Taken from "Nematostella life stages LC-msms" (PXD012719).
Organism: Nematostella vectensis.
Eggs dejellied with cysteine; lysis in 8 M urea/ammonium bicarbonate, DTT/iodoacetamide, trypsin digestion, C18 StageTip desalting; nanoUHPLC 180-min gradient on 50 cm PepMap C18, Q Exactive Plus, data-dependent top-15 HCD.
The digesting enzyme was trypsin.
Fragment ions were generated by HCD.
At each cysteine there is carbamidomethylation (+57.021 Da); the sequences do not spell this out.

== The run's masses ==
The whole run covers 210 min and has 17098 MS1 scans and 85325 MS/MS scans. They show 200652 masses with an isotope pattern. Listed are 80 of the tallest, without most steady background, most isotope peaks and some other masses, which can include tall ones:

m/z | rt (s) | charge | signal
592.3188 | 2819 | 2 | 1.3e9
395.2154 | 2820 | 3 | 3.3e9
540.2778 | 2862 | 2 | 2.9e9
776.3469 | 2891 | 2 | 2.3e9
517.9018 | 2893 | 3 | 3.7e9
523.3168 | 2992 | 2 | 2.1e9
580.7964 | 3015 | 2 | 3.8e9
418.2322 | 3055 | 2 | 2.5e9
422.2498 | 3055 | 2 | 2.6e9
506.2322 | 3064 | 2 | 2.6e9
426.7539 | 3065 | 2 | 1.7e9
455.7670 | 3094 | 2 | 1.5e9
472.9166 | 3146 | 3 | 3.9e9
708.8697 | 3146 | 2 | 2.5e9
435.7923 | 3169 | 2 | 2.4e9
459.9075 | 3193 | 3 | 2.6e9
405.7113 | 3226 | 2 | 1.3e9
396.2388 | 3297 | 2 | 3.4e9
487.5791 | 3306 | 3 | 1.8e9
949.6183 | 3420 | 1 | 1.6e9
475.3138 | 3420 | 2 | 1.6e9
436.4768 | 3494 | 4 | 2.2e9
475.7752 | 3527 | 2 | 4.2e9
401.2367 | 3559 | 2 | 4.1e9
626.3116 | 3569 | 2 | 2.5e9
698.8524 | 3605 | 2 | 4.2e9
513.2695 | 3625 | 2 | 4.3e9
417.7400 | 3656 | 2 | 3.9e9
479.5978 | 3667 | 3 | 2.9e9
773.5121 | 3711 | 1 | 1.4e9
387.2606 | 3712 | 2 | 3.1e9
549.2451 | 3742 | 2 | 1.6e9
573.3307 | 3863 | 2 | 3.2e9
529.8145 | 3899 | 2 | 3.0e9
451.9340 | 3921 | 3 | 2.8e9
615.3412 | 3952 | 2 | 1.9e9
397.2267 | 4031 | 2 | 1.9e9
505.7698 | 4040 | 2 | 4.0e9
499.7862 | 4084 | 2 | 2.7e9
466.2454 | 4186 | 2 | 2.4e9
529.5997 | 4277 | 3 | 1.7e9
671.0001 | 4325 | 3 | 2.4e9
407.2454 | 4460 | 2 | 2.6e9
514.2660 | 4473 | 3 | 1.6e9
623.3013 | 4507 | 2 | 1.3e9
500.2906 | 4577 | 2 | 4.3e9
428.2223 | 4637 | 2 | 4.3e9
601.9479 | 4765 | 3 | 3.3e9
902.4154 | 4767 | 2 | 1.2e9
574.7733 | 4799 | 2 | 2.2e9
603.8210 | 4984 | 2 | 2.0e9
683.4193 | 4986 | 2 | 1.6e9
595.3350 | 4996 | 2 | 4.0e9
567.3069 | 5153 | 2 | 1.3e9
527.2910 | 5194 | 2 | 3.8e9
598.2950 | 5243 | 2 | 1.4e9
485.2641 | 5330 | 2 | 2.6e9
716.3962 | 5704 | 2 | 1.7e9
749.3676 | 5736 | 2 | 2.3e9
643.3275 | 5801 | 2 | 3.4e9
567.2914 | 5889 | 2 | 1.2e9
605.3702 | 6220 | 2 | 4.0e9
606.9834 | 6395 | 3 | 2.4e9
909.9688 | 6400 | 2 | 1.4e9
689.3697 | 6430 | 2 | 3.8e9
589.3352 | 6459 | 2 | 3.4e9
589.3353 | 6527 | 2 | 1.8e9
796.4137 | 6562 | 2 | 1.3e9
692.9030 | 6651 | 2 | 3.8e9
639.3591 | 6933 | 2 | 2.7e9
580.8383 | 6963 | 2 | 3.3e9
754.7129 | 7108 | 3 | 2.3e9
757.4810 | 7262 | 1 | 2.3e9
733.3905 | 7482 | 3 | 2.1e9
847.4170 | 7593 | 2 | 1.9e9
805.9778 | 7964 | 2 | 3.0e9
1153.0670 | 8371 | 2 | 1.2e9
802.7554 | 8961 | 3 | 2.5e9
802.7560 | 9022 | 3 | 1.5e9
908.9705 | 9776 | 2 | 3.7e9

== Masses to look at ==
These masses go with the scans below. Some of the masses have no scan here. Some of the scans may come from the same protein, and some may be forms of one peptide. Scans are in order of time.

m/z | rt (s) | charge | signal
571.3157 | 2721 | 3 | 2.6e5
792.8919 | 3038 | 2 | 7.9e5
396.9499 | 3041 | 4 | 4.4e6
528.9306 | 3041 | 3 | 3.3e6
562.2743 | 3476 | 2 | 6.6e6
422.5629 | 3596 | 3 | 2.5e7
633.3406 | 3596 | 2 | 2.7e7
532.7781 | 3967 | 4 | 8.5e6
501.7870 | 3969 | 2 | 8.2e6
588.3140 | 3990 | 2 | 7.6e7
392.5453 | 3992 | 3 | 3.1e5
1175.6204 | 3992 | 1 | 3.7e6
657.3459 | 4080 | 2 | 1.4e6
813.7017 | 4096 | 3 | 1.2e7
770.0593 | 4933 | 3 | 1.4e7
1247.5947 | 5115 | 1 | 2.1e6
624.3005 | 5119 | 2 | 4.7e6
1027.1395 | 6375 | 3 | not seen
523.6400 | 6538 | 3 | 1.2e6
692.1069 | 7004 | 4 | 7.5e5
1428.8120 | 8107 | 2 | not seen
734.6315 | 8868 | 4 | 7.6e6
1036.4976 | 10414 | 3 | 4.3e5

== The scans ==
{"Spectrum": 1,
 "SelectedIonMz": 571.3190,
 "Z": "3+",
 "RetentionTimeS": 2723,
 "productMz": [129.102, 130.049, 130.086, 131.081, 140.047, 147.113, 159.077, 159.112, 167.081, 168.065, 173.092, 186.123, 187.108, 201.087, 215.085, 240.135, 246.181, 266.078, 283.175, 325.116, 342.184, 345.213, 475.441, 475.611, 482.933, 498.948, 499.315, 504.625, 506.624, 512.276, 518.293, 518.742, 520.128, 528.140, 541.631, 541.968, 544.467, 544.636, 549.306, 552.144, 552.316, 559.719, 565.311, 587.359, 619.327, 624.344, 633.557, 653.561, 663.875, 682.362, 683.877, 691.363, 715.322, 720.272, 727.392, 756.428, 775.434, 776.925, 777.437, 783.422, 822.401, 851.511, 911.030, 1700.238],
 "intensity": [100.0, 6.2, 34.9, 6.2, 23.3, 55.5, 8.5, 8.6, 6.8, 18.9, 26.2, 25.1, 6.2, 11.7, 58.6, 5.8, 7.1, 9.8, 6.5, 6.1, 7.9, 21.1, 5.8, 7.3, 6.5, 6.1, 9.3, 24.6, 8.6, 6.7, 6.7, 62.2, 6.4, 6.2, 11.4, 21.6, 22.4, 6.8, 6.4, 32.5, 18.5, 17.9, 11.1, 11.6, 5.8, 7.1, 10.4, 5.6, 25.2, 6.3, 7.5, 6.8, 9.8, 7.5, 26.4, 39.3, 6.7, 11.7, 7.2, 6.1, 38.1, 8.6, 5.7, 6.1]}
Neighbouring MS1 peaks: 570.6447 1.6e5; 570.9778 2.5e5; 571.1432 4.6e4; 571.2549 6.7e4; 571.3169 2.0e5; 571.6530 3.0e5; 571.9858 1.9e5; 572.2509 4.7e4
Assignments: [(147.113, "y1+ +K"), (246.181, "y2+ +V"), (587.359, "y5+ +PML"), (499.315, "y9++"), (663.875, "y12++ +EEA"), (756.428, "y14++ +GK"), (504.625, "y14+++"), (201.087, "b2+ +AE"), (715.322, "b7+"), (783.422, "b15++"), (129.102, "y1-H2O+"), (130.086, "y1-NH3+"), (173.092, "a2+"), (565.311, "precursor-H2O+++"), (283.175, "internal PGK"), (342.184, "internal PML")]
Best hit: AEGKEEAPGKKPMLVK
P(correct): 0.90

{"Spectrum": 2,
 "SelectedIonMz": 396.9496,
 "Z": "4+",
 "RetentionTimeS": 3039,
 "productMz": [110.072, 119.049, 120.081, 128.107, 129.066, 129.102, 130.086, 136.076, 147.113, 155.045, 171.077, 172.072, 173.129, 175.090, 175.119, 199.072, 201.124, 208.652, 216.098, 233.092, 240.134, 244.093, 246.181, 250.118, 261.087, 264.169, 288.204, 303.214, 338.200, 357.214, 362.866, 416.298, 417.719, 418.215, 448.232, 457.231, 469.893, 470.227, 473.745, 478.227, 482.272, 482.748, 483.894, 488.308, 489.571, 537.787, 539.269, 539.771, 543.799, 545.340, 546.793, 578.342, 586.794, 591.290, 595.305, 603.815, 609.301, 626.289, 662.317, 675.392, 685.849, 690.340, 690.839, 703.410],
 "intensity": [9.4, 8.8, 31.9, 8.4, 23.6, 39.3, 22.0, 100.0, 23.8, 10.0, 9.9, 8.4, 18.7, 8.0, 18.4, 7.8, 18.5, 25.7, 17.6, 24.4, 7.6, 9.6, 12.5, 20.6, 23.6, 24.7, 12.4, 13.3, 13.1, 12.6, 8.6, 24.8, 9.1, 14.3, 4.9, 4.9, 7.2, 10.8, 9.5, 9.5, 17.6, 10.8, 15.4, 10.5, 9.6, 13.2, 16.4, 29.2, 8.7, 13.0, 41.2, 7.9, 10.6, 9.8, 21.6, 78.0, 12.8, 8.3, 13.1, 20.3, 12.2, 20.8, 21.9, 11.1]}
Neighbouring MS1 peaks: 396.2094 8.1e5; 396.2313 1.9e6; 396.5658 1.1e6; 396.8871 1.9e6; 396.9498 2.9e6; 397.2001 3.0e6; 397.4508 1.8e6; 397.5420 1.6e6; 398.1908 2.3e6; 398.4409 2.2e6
Assignments: [(147.113, "y1+ +K"), (303.214, "y2+ +R"), (416.298, "y3+ +I"), (208.652, "y3++"), (545.340, "y4+ +E"), (482.272, "y7++ +RFD"), (546.793, "y8++ +E"), (603.815, "y9++ +N"), (457.231, "y10+++ +Y"), (216.098, "b2+ +TN"), (129.102, "y1-H2O+"), (130.086, "y1-NH3+"), (264.169, "y4-H2O++"), (537.787, "y8-H2O++"), (595.305, "y9-NH3++"), (199.072, "b2-NH3+"), (244.093, "internal NE"), (120.081, "immonium F"), (136.076, "immonium Y")]
Best hit: TNYNERFDEIRK
P(correct): 0.99

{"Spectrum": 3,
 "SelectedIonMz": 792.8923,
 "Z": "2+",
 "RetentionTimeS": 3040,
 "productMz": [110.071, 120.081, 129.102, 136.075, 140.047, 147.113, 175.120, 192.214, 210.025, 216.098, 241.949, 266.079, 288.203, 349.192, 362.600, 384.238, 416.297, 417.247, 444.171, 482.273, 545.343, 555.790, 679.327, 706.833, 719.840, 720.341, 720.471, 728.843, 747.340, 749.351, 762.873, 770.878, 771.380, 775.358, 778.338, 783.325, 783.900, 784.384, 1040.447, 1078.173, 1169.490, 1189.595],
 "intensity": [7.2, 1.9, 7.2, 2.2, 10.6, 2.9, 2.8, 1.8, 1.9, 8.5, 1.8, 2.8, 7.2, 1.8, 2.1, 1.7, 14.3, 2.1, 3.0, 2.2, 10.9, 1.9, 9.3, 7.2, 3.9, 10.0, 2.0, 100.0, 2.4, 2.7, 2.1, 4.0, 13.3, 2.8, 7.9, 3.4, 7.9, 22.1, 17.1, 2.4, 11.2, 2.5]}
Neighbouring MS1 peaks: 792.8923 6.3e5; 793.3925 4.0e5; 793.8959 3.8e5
Same neutral mass as scan 2, at another charge and at about the same time. Shared peaks include that scan's b2+, y1+, y3+, y4+ and y7++.
Assignments: [(147.113, "y1+ +K"), (416.297, "y3+ +IR"), (545.343, "y4+ +E"), (482.273, "y7++ +RFD"), (216.098, "b2+ +TN"), (1040.447, "b8+"), (1169.490, "b9+ +E"), (719.840, "b11++ +IR"), (129.102, "y1-H2O+"), (1189.595, "y9-NH3+"), (784.384, "precursor-NH3++"), (120.081, "immonium F"), (136.075, "immonium Y")]
Best hit: TNYNERFDEIRK
P(correct): 0.99

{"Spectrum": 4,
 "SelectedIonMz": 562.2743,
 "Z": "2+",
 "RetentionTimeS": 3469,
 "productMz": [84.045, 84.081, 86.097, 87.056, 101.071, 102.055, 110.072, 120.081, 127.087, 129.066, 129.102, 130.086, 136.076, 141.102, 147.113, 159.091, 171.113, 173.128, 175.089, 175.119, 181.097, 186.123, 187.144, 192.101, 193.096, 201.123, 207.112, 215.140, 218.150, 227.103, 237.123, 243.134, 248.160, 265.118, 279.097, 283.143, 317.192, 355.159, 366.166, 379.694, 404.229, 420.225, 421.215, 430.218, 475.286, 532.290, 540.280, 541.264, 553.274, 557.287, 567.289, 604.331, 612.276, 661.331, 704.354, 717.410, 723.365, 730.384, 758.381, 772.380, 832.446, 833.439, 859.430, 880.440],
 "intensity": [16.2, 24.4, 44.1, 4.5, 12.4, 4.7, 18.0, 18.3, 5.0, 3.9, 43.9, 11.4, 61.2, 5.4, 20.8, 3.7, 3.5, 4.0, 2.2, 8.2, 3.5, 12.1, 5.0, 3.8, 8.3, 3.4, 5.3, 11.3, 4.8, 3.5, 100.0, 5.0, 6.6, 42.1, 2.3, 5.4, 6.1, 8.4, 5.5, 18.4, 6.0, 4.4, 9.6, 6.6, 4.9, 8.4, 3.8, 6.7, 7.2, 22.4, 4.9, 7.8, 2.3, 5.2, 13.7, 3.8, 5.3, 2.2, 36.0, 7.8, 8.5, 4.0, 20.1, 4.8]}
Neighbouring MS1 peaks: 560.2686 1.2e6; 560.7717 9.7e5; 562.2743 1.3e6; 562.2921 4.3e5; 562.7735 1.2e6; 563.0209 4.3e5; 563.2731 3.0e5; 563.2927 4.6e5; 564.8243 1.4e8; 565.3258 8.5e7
Assignments: [(147.113, "y1+ +K"), (218.150, "y2+ +A"), (404.229, "y3+ +W"), (532.290, "y4+ +Q"), (661.331, "y5+ +E"), (758.381, "y6+ +P"), (379.694, "y6++"), (859.430, "y7+ +T"), (430.218, "y7++"), (265.118, "b2+ +TY"), (366.166, "b3+ +T"), (129.102, "y1-H2O+"), (130.086, "y1-NH3+"), (201.123, "y2-NH3+"), (421.215, "y7-H2O++"), (237.123, "a2+"), (553.274, "precursor-H2O++"), (227.103, "internal PE"), (355.159, "internal PEQ"), (612.276, "internal PEQWA"), (84.045, "immonium E-H2O"), (84.081, "immonium K-NH3"), (101.071, "immonium Q"), (102.055, "immonium E"), (136.076, "immonium Y"), (159.091, "immonium W")]
Best hit: TYTPEQWAK
P(correct): 0.99

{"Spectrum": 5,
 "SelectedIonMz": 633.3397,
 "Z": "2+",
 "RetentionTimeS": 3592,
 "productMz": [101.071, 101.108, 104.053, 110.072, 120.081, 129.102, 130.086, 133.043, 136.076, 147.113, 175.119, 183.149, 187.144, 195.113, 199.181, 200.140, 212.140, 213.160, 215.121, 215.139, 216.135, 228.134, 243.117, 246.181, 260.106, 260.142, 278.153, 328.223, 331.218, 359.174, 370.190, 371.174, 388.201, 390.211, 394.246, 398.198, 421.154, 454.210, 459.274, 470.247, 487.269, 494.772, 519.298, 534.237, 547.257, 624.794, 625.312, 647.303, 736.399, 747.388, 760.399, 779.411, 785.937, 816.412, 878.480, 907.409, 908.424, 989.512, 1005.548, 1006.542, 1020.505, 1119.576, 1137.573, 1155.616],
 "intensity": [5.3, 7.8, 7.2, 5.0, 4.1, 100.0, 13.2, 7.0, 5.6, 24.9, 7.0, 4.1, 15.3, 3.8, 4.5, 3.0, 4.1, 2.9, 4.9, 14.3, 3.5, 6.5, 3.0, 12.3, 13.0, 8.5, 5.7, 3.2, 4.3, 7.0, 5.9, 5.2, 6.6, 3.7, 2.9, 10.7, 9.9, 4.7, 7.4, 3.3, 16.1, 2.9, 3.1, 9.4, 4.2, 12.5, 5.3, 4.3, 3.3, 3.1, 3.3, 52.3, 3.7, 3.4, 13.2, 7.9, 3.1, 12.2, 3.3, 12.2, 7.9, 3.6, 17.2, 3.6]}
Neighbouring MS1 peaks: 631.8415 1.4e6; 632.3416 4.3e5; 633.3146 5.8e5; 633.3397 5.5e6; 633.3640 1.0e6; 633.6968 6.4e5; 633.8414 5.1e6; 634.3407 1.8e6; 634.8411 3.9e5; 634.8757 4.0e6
Assignments: [(147.113, "y1+ +K"), (246.181, "y2+ +V"), (519.298, "y4+ +CI"), (779.411, "y6+ +PY"), (390.211, "y6++"), (878.480, "y7+ +V"), (1006.542, "y8+ +Q"), (1137.573, "y9+ +M"), (260.142, "b2+ +KM"), (388.201, "b3+ +Q"), (487.269, "b4+ +V"), (747.388, "b6+ +PY"), (907.409, "b7+ +C"), (454.210, "b7++"), (1020.505, "b8+ +I"), (1119.576, "b9+ +V"), (129.102, "y1-H2O+"), (130.086, "y1-NH3+"), (989.512, "y8-NH3+"), (243.117, "b2-NH3+"), (370.190, "b3-H2O+"), (371.174, "b3-NH3+"), (470.247, "b4-NH3+"), (101.108, "a1+"), (459.274, "a4+"), (200.140, "internal QV-CO"), (213.160, "internal IV"), (228.134, "internal QV"), (260.106, "internal MQ"), (359.174, "internal MQV"), (421.154, "internal PYC"), (534.237, "internal PYCI"), (101.071, "immonium Q"), (104.053, "immonium M"), (133.043, "immonium C(cam)"), (136.076, "immonium Y")]
Best hit: KMQVPYCIVK
P(correct): 0.99

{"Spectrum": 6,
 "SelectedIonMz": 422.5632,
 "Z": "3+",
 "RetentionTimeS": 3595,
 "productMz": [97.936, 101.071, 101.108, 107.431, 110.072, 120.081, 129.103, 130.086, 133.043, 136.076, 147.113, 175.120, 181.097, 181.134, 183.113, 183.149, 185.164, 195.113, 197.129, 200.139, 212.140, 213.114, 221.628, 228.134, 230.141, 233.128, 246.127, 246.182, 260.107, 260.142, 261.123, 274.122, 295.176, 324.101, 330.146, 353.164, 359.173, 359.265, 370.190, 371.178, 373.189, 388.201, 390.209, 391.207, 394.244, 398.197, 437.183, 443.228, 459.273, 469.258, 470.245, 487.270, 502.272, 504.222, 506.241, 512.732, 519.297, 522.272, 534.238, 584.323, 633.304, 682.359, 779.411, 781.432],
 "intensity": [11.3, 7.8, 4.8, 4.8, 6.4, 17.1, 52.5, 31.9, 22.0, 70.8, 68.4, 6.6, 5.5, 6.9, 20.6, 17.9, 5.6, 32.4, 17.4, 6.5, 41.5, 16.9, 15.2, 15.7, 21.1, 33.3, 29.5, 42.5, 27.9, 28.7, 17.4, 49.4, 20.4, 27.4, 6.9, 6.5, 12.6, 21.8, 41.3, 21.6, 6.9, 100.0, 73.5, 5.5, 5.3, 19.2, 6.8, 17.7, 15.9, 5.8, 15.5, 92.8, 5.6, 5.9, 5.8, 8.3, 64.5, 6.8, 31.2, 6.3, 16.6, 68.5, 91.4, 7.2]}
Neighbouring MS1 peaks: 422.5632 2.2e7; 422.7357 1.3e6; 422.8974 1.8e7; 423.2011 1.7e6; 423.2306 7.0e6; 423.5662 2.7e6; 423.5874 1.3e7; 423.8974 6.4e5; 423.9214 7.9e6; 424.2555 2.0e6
The same neutral mass as scan 5, in a different charge state and at about the same time. Recurring here: that scan's b2+, b3+, b4+, y1+, y2+, y4+, y6+ and y6++.
Assignments: [(147.113, "y1+ +K"), (246.182, "y2+ +V"), (359.265, "y3+ +I"), (519.297, "y4+ +C"), (682.359, "y5+ +Y"), (779.411, "y6+ +P"), (390.209, "y6++"), (260.142, "b2+ +KM"), (388.201, "b3+ +Q"), (487.270, "b4+ +V"), (584.323, "b5+ +P"), (129.103, "y1-H2O+"), (130.086, "y1-NH3+"), (502.272, "y4-NH3+"), (370.190, "b3-H2O+"), (371.178, "b3-NH3+"), (469.258, "b4-H2O+"), (470.245, "b4-NH3+"), (101.108, "a1+"), (459.273, "a4+"), (197.129, "internal VP"), (200.139, "internal QV-CO"), (228.134, "internal QV"), (233.128, "internal PY-CO"), (246.127, "internal CI-CO"), (260.107, "internal MQ"), (261.123, "internal PY"), (274.122, "internal CI"), (324.101, "internal YC"), (359.173, "internal MQV"), (373.189, "internal CIV"), (437.183, "internal YCI"), (534.238, "internal PYCI"), (633.304, "internal PYCIV"), (101.071, "immonium Q"), (133.043, "immonium C(cam)"), (136.076, "immonium Y")]
Best hit: KMQVPYCIVK
P(correct): 0.99

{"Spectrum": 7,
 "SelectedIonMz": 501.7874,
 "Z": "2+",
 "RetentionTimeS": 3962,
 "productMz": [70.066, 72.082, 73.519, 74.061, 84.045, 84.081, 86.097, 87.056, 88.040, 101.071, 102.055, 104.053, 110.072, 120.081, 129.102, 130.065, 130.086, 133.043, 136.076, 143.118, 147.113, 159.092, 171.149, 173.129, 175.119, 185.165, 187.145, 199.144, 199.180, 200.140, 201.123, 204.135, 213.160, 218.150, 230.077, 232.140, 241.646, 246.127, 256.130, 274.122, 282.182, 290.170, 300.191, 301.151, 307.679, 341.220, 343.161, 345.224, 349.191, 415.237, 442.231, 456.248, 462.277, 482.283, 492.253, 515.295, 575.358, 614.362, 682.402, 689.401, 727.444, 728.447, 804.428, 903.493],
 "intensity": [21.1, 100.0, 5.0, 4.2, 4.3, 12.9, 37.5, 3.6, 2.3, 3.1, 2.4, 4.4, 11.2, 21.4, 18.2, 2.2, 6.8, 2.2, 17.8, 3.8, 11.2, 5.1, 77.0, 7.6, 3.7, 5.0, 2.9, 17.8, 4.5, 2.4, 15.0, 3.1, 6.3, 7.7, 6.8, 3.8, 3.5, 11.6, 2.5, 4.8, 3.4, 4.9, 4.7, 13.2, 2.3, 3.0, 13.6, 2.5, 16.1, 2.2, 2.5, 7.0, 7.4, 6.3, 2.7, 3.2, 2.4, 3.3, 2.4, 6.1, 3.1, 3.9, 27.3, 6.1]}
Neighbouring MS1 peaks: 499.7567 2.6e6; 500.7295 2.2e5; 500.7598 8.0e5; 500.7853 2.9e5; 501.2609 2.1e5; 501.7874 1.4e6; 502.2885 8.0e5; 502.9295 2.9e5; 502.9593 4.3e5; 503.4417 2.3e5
Assignments: [(147.113, "y1+ +K"), (218.150, "y2+ +A"), (349.191, "y3+ +M"), (462.277, "y4+ +I"), (575.358, "y5+ +L"), (689.401, "y6+ +N"), (804.428, "y7+ +D"), (903.493, "y8+ +V"), (199.144, "b2+ +VV"), (129.102, "y1-H2O+"), (130.086, "y1-NH3+"), (200.140, "y2-H2O+"), (201.123, "y2-NH3+"), (171.149, "a2+"), (230.077, "internal DN"), (341.220, "internal NLI"), (343.161, "internal DNL"), (442.231, "internal VDNL"), (456.248, "internal DNLI"), (72.082, "immonium V"), (84.081, "immonium K-NH3"), (86.097, "immonium L/I"), (87.056, "immonium N"), (88.040, "immonium D"), (104.053, "immonium M")]
Best hit: VVDNLIMAK
P(correct): 0.99

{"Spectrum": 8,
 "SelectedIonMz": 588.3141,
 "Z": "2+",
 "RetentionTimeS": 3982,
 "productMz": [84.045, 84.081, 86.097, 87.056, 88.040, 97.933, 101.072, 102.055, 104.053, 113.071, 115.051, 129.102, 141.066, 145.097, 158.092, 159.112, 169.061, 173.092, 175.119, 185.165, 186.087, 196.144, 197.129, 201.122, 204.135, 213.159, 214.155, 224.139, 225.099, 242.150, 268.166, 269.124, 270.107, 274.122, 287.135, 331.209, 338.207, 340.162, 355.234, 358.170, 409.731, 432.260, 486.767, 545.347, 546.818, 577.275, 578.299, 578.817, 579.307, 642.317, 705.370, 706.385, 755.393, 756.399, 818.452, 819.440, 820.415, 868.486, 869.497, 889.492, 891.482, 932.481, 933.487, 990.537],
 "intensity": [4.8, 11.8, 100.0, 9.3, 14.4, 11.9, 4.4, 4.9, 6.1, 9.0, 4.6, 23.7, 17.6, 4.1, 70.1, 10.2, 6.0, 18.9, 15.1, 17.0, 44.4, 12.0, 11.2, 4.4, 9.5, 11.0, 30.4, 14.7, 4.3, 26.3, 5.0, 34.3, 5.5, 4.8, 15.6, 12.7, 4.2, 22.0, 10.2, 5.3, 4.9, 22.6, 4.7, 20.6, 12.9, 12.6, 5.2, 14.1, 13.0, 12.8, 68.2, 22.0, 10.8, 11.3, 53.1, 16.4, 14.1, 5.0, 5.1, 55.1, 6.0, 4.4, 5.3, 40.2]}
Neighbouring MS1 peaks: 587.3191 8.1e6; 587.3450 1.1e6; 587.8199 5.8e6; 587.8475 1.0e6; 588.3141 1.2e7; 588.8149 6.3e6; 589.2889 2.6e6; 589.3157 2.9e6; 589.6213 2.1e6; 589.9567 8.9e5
Assignments: [(175.119, "y1+ +R"), (331.209, "y3+ +GV"), (432.260, "y4+ +T"), (545.347, "y5+ +I"), (705.370, "y6+ +C"), (818.452, "y7+ +L"), (409.731, "y7++"), (889.492, "y8+ +A"), (990.537, "y9+ +T"), (186.087, "b2+ +NA"), (287.135, "b3+ +T"), (358.170, "b4+ +A"), (486.767, "y9-H2O++"), (169.061, "b2-NH3+"), (269.124, "b3-H2O+"), (270.107, "b3-NH3+"), (340.162, "b4-H2O+"), (87.056, "a1+"), (158.092, "a2+"), (579.307, "precursor-H2O++"), (145.097, "internal AT-CO"), (173.092, "internal AT"), (274.122, "internal LC"), (86.097, "immonium L/I")]
Best hit: NATALCITGVR
P(correct): 0.99

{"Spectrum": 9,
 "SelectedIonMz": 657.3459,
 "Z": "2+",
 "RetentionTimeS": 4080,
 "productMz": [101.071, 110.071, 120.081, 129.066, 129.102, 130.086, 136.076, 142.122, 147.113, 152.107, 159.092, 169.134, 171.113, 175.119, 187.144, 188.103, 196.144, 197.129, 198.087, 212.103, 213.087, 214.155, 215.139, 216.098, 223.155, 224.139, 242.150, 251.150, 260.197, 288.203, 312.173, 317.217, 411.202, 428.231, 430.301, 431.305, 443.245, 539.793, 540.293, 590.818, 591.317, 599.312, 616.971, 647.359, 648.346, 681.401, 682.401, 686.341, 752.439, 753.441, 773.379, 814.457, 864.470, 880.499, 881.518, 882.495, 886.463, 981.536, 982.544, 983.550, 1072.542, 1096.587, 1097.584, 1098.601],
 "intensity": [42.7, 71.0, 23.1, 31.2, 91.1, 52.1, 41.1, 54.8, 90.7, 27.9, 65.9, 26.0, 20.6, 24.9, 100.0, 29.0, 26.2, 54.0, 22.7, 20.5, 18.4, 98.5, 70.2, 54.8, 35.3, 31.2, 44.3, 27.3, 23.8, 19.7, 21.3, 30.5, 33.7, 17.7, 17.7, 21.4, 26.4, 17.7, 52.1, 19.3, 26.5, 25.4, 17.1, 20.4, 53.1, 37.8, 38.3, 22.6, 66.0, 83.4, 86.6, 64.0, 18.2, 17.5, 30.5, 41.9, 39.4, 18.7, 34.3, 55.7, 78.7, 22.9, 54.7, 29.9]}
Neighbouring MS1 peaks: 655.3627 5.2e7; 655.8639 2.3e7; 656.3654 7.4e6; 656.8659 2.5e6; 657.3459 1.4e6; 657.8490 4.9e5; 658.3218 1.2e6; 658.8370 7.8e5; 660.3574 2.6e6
Assignments: [(147.113, "y1+ +K"), (599.312, "y6+"), (686.341, "y7+ +S"), (773.379, "y8+ +S"), (886.463, "y9+ +L"), (1072.542, "y10+ +W"), (242.150, "b2+ +QI"), (428.231, "b3+ +W"), (129.102, "y1-H2O+"), (130.086, "y1-NH3+"), (224.139, "b2-H2O+"), (411.202, "b3-NH3+"), (101.071, "a1+"), (214.155, "a2+"), (648.346, "precursor-H2O++"), (159.092, "immonium W")]
Best hit: QIWLSSPNSGPK
P(correct): 0.99

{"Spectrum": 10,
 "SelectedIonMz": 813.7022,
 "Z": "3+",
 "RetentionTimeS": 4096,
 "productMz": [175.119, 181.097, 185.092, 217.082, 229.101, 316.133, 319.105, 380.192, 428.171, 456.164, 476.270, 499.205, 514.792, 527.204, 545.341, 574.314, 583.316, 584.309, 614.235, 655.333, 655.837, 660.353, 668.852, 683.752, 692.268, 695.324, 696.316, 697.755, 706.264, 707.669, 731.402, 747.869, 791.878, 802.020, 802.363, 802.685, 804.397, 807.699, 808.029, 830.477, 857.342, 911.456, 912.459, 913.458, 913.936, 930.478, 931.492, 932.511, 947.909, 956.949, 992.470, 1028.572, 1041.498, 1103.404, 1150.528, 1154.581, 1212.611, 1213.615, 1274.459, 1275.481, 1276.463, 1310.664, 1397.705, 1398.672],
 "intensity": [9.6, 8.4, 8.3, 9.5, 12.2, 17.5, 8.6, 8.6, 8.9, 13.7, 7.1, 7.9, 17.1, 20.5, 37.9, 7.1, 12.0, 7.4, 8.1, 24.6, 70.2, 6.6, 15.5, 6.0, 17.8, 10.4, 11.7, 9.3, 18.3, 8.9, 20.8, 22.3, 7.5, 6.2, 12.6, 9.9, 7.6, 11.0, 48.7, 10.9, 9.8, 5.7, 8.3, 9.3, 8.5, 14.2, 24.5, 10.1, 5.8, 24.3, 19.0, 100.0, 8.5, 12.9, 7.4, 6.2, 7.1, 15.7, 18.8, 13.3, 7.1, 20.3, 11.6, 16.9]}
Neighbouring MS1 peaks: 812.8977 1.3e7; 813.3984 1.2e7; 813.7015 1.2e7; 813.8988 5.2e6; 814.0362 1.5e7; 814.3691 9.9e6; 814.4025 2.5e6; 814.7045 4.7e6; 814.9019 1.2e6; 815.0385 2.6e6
Assignments: [(175.119, "y1+ +R"), (545.341, "y5+"), (731.402, "y7+ +AD"), (830.477, "y8+ +V"), (1028.572, "y10+ +PT"), (514.792, "y10++"), (583.316, "y11++ +H"), (668.852, "y13++ +GN"), (791.878, "y15++ +MD"), (956.949, "y18++ +SGW"), (992.470, "y19++ +A"), (707.669, "y20+++ +H"), (319.105, "b3+ +CGT"), (456.164, "b4+ +H"), (527.204, "b5+ +A"), (614.235, "b6+ +S"), (857.342, "b8+ +GW"), (1103.404, "b10+ +MD"), (1274.459, "b12+ +GN"), (706.264, "b13++ +H"), (574.314, "y11-H2O++"), (697.755, "b13-NH3++"), (428.171, "a4+"), (499.205, "a5+"), (807.699, "precursor-H2O+++"), (808.029, "precursor-NH3+++")]
Best hit: CGTHASGWMDGNHPTVADGIVTR
P(correct): 0.75
Not ruled out: something else (0.25)

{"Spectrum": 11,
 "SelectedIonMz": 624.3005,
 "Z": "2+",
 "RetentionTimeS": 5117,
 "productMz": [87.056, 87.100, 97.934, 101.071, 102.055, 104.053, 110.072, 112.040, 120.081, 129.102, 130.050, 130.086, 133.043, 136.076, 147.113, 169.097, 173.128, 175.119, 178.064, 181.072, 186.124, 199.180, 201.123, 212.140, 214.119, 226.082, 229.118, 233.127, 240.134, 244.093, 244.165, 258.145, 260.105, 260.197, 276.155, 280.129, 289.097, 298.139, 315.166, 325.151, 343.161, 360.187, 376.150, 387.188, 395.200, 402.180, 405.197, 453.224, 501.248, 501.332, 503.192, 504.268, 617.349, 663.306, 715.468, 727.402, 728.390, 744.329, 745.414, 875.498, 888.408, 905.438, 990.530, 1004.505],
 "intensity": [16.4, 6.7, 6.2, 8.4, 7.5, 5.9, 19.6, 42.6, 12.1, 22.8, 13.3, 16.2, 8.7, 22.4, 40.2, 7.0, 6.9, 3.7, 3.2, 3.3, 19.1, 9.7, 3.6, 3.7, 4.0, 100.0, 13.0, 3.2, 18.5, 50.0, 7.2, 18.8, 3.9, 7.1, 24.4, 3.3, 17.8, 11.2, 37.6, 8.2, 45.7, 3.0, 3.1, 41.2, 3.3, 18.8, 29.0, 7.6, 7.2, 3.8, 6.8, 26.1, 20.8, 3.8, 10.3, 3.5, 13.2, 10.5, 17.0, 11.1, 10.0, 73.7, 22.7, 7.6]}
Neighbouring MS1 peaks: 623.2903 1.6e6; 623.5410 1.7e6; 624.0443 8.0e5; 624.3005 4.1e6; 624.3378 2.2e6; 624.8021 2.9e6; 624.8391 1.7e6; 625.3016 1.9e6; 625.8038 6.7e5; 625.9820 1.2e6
Assignments: [(147.113, "y1+ +K"), (276.155, "y2+ +E"), (405.197, "y3+ +E"), (504.268, "y4+ +V"), (617.349, "y5+ +L"), (745.414, "y6+ +Q"), (905.438, "y7+ +C"), (453.224, "y7++"), (1004.505, "y8+ +V"), (130.050, "b1+ +(ac)-S"), (244.093, "b2+ +N"), (343.161, "b3+ +V"), (503.192, "b4+ +C"), (744.329, "b6+ +QL"), (129.102, "y1-H2O+"), (130.086, "y1-NH3+"), (258.145, "y2-H2O+"), (387.188, "y3-H2O+"), (727.402, "y6-H2O+"), (728.390, "y6-NH3+"), (888.408, "y7-NH3+"), (226.082, "b2-H2O+"), (325.151, "b3-H2O+"), (102.055, "a1+"), (315.166, "a3+"), (186.124, "internal NV-CO"), (201.123, "internal VE-CO"), (214.119, "internal NV"), (229.118, "internal VE"), (260.105, "internal VC"), (289.097, "internal CQ"), (402.180, "internal CQL"), (501.248, "internal VCQL"), (87.056, "immonium N"), (101.071, "immonium Q"), (133.043, "immonium C(cam)")]
Best hit: (ac)-SNVCQLVEEK
P(correct): 0.99

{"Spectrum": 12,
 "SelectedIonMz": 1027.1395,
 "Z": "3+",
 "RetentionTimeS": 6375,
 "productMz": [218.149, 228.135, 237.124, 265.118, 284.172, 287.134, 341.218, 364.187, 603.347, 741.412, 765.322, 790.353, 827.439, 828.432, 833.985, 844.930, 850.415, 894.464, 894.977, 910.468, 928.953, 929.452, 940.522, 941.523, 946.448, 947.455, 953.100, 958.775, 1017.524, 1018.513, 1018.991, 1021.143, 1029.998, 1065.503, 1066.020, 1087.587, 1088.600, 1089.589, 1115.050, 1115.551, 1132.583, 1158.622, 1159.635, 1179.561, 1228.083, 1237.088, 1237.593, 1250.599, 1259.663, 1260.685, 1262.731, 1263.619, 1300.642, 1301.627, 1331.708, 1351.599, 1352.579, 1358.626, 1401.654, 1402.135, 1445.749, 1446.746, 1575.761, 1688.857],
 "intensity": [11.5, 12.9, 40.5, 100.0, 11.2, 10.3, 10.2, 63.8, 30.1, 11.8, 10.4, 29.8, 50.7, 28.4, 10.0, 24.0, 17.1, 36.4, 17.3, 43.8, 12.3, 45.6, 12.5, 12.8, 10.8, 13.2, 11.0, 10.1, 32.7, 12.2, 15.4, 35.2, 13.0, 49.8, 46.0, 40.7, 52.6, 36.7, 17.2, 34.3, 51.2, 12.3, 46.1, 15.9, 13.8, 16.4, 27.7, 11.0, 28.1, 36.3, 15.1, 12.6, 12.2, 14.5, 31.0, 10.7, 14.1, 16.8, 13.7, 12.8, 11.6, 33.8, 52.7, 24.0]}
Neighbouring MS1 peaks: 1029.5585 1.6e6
Assignments: [(284.172, "y2+ +HK"), (364.187, "y7++"), (828.432, "y8+ +T"), (929.452, "y9+ +T"), (1300.642, "y12+ +HSF"), (850.415, "y15++ +HYV"), (1029.998, "y18++ +MLD"), (1065.503, "y19++ +A"), (1115.050, "y20++ +V"), (1179.561, "y21++ +E"), (1237.088, "y22++ +N(deam)"), (1358.626, "y24++ +NE"), (1402.135, "y25++ +S"), (958.775, "y26+++ +A"), (1228.083, "y22-H2O++"), (1021.143, "precursor-NH3+++"), (1115.551, "y20++ M+1"), (1237.593, "y22++ M+1")]
Best hit: GFASNEN(deam)EVAMLDHYVHSFTTGSVEAHK picked at isotope +1
P(correct): 0.75
Not ruled out: GFASN(deam)ENEVAMLDHYVHSFTTGSVEAHK picked at isotope +1 (0.10); something else (0.15)

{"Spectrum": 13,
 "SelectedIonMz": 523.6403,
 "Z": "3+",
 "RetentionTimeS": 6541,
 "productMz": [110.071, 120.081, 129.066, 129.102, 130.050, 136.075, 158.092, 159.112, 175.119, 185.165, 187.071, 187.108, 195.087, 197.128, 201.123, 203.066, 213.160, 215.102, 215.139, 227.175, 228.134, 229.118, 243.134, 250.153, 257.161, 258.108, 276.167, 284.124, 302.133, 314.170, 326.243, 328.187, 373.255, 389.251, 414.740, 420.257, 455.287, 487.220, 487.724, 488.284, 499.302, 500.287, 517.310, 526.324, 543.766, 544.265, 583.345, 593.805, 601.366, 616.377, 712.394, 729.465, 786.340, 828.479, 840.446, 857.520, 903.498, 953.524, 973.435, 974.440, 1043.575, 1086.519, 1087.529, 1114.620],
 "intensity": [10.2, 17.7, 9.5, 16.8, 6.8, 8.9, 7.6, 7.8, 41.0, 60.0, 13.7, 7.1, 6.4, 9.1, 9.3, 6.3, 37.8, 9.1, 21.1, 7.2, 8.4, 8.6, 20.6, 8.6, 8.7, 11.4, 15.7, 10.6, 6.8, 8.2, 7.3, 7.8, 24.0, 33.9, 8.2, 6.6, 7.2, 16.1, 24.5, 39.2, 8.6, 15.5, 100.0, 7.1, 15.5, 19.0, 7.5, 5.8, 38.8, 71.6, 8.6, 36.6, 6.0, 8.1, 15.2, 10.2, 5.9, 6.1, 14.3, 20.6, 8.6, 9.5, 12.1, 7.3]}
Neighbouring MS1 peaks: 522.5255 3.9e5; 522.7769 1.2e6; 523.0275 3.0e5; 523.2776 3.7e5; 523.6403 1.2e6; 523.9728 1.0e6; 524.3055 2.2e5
Assignments: [(175.119, "y1+ +R"), (276.167, "y2+ +T"), (389.251, "y3+ +L"), (517.310, "y4+ +Q"), (616.377, "y5+ +V"), (729.465, "y6+ +L"), (857.520, "y7+ +Q"), (1043.575, "y9+ +GE"), (1114.620, "y10+ +A"), (213.160, "b2+ +VL"), (326.243, "b3+ +L"), (455.287, "b4+ +E"), (526.324, "b5+ +A"), (583.345, "b6+ +G"), (712.394, "b7+ +E"), (840.446, "b8+ +Q"), (953.524, "b9+ +L"), (158.092, "y1-NH3+"), (499.302, "y4-H2O+"), (500.287, "y4-NH3+"), (250.153, "y4-H2O++"), (420.257, "y7-H2O++"), (185.165, "a2+"), (129.066, "internal AG"), (187.071, "internal GE"), (197.128, "internal LT-H2O"), (215.139, "internal LT"), (227.175, "internal LL"), (228.134, "internal VQ"), (243.134, "internal LE"), (258.108, "internal EQ"), (314.170, "internal LEA")]
Best hit: VLLEAGEQLVQLTR
P(correct): 0.99

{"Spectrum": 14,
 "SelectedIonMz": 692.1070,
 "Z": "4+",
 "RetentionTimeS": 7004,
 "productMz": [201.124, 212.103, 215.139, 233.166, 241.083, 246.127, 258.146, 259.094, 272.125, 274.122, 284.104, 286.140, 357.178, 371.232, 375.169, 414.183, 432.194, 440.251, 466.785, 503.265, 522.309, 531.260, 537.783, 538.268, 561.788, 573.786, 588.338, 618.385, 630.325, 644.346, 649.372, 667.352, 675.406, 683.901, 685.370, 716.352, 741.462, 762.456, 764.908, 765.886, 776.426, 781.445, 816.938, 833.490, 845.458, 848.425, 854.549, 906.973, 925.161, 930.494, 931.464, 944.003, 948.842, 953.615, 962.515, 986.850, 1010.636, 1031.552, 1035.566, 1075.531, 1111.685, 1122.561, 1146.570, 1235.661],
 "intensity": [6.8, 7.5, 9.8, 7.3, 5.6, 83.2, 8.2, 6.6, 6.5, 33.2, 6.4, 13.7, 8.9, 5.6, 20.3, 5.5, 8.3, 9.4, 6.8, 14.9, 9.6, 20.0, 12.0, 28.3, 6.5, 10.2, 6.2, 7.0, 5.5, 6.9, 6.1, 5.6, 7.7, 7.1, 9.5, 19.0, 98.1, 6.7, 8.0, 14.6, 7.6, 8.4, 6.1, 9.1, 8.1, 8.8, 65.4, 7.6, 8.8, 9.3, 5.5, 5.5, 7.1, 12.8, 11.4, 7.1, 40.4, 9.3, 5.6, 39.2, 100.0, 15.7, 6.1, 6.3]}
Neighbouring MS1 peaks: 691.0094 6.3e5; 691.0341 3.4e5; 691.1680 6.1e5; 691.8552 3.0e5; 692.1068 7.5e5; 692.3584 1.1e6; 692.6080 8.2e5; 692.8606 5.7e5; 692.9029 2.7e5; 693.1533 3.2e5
Assignments: [(776.426, "y7+"), (1075.531, "y10+ +PSD"), (538.268, "y10++"), (1146.570, "y11+ +A"), (573.786, "y11++"), (630.325, "y12++ +L"), (716.352, "y14++ +GD"), (765.886, "y15++ +V"), (649.372, "b6+"), (762.456, "b7+ +I"), (833.490, "b8+ +A"), (962.515, "b9+ +E"), (1122.561, "b10+ +C"), (561.788, "b10++"), (1235.661, "b11+ +I"), (258.146, "y2-H2O+"), (272.125, "internal VGD"), (286.140, "internal GDL"), (357.178, "internal GDLA")]
Best hit: IALVHDIAECIVGDLAPSDGVSKEEK
P(correct): 0.90

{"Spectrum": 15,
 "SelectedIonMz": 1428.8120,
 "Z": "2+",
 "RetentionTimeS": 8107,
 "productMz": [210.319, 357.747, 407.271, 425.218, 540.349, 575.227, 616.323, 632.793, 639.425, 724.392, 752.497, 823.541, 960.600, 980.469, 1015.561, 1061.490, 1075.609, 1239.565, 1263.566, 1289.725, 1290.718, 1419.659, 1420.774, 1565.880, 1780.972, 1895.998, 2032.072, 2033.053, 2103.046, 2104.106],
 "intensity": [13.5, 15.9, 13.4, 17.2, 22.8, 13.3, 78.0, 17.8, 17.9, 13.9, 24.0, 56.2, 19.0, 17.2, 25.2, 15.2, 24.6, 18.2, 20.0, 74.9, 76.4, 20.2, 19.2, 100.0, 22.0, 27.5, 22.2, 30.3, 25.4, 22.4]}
Assignments: [(616.323, "y5+"), (1565.880, "y13+"), (2032.072, "y17+"), (540.349, "b5+"), (639.425, "b6+ +V"), (752.497, "b7+ +I"), (823.541, "b8+ +A"), (960.600, "b9+ +H"), (1075.609, "b10+ +D"), (1289.725, "b12+ +VD"), (1290.718, "b12+ M+1")]
Best hit: KAQLVVIAHDVDPIEIVVWLPALCR picked at isotope +2
P(correct): 0.90

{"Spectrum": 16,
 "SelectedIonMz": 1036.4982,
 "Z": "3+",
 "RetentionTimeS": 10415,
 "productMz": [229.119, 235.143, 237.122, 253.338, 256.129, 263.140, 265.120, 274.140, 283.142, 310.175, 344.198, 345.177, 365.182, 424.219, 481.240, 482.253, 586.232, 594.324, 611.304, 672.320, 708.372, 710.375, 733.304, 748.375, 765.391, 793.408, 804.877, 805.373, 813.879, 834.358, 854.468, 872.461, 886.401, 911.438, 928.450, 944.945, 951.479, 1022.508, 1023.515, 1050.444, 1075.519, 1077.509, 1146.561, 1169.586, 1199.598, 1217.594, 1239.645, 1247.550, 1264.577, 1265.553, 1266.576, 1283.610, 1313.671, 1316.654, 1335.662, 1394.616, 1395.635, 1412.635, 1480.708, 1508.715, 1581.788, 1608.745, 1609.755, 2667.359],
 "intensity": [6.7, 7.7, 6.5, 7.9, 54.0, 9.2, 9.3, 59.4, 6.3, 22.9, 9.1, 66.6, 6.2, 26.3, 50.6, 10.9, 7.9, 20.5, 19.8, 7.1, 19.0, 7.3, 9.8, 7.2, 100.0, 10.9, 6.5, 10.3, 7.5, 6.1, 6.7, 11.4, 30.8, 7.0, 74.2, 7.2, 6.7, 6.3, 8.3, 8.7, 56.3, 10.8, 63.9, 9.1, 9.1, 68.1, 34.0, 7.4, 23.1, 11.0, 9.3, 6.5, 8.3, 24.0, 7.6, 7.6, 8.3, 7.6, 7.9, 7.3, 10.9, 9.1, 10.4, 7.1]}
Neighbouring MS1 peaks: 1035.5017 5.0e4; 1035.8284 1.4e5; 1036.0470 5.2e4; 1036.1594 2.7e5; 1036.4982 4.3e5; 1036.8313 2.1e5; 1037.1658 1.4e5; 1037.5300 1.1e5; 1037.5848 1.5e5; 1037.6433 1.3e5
Assignments: [(310.175, "y2+ +YK"), (424.219, "y3+ +N"), (481.240, "y4+ +G"), (594.324, "y5+ +I"), (708.372, "y6+ +N"), (765.391, "y7+ +G"), (928.450, "y8+ +Y"), (1075.519, "y9+ +F"), (1146.561, "y10+ +A"), (1217.594, "y11+ +A"), (1316.654, "y12+ +V"), (274.140, "b3+ +SSV"), (345.177, "b4+ +A"), (672.320, "b7+ +PTE"), (1265.553, "b12+"), (1412.635, "b13+ +F"), (256.129, "b3-H2O+"), (1247.550, "b12-H2O+"), (1394.616, "b13-H2O+"), (1608.745, "b15-H2O+"), (235.143, "internal YV-CO"), (237.122, "internal TY-CO"), (263.140, "internal YV"), (265.120, "internal TY"), (586.232, "internal PTEEE"), (733.304, "internal PTEEEF"), (1609.755, "b15-H2O+ M+1")]
Best hit: SSVAPTEEEFTSFLTYVAAFYGNIGNYK picked at isotope +2
P(correct): 0.99

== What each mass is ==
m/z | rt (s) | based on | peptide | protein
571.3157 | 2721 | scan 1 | AEGKEEAPGKKPMLVK | 60S ribosomal protein L7a (A7RN14)
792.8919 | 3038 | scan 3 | TNYNERFDEIRK | 60S ribosomal protein L7a (A7RN14)
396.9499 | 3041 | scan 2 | TNYNERFDEIRK | 60S ribosomal protein L7a (A7RN14)
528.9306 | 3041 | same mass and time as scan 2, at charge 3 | TNYNERFDEIRK | 60S ribosomal protein L7a (A7RN14)
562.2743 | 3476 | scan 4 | TYTPEQWAK | BolA-like protein 2 (A7T105)
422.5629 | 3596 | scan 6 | KMQVPYCIVK | 60S ribosomal protein L7a (A7RN14)
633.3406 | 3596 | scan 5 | KMQVPYCIVK | 60S ribosomal protein L7a (A7RN14)
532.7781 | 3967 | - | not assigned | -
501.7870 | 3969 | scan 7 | VVDNLIMAK | dpp3
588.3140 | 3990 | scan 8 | NATALCITGVR | 60S ribosomal protein L7a (A7RN14)
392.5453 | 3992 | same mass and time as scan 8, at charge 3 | NATALCITGVR | 60S ribosomal protein L7a (A7RN14)
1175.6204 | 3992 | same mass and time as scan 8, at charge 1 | NATALCITGVR | 60S ribosomal protein L7a (A7RN14)
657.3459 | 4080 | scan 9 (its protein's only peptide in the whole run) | QIWLSSPNSGPK | ferroxidase (A7SJC1) (rests on one peptide)
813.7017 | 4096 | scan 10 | CGTHASGWMDGNHPTVADGIVTR (uncertain) | -
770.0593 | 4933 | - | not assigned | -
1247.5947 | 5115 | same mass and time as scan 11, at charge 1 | (ac)-SNVCQLVEEK | BolA-like protein 2 (A7T105)
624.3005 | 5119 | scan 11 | (ac)-SNVCQLVEEK | BolA-like protein 2 (A7T105)
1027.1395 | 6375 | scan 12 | GFASNEN(deam)EVAMLDHYVHSFTTGSVEAHK picked at isotope +1 (uncertain) | dpp3
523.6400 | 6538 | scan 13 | VLLEAGEQLVQLTR | dpp3
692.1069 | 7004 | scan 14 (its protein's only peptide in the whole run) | IALVHDIAECIVGDLAPSDGVSKEEK | 5'-deoxynucleotidase HDDC2 (A7RN12) (rests on one peptide)
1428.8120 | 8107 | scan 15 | KAQLVVIAHDVDPIEIVVWLPALCR picked at isotope +2 | 60S ribosomal protein L7a (A7RN14)
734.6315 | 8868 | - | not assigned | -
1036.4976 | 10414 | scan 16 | SSVAPTEEEFTSFLTYVAAFYGNIGNYK picked at isotope +2 | dpp3

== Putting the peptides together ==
- Scans 1, 2, 3, 5, 6, 8 and 15: 5 peptides of 60S ribosomal protein L7a (NEMVEDRAFT_v1g236492, A7RN14). These scans cover residues 122-137, 151-185, 198-208 and 224-235 of its 263 residues.
- Scans 4 and 11: 2 peptides of BolA-like protein 2 (NEMVEDRAFT_v1g237640, A7T105). These scans cover residues 2-11 and 73-81 of its 85 residues.
- Scans 7, 12, 13 and 16: 4 peptides of Dipeptidyl peptidase 3 (dpp3, A7RZW4). These scans cover residues 87-114, 269-305 and 587-600 of its 729 residues.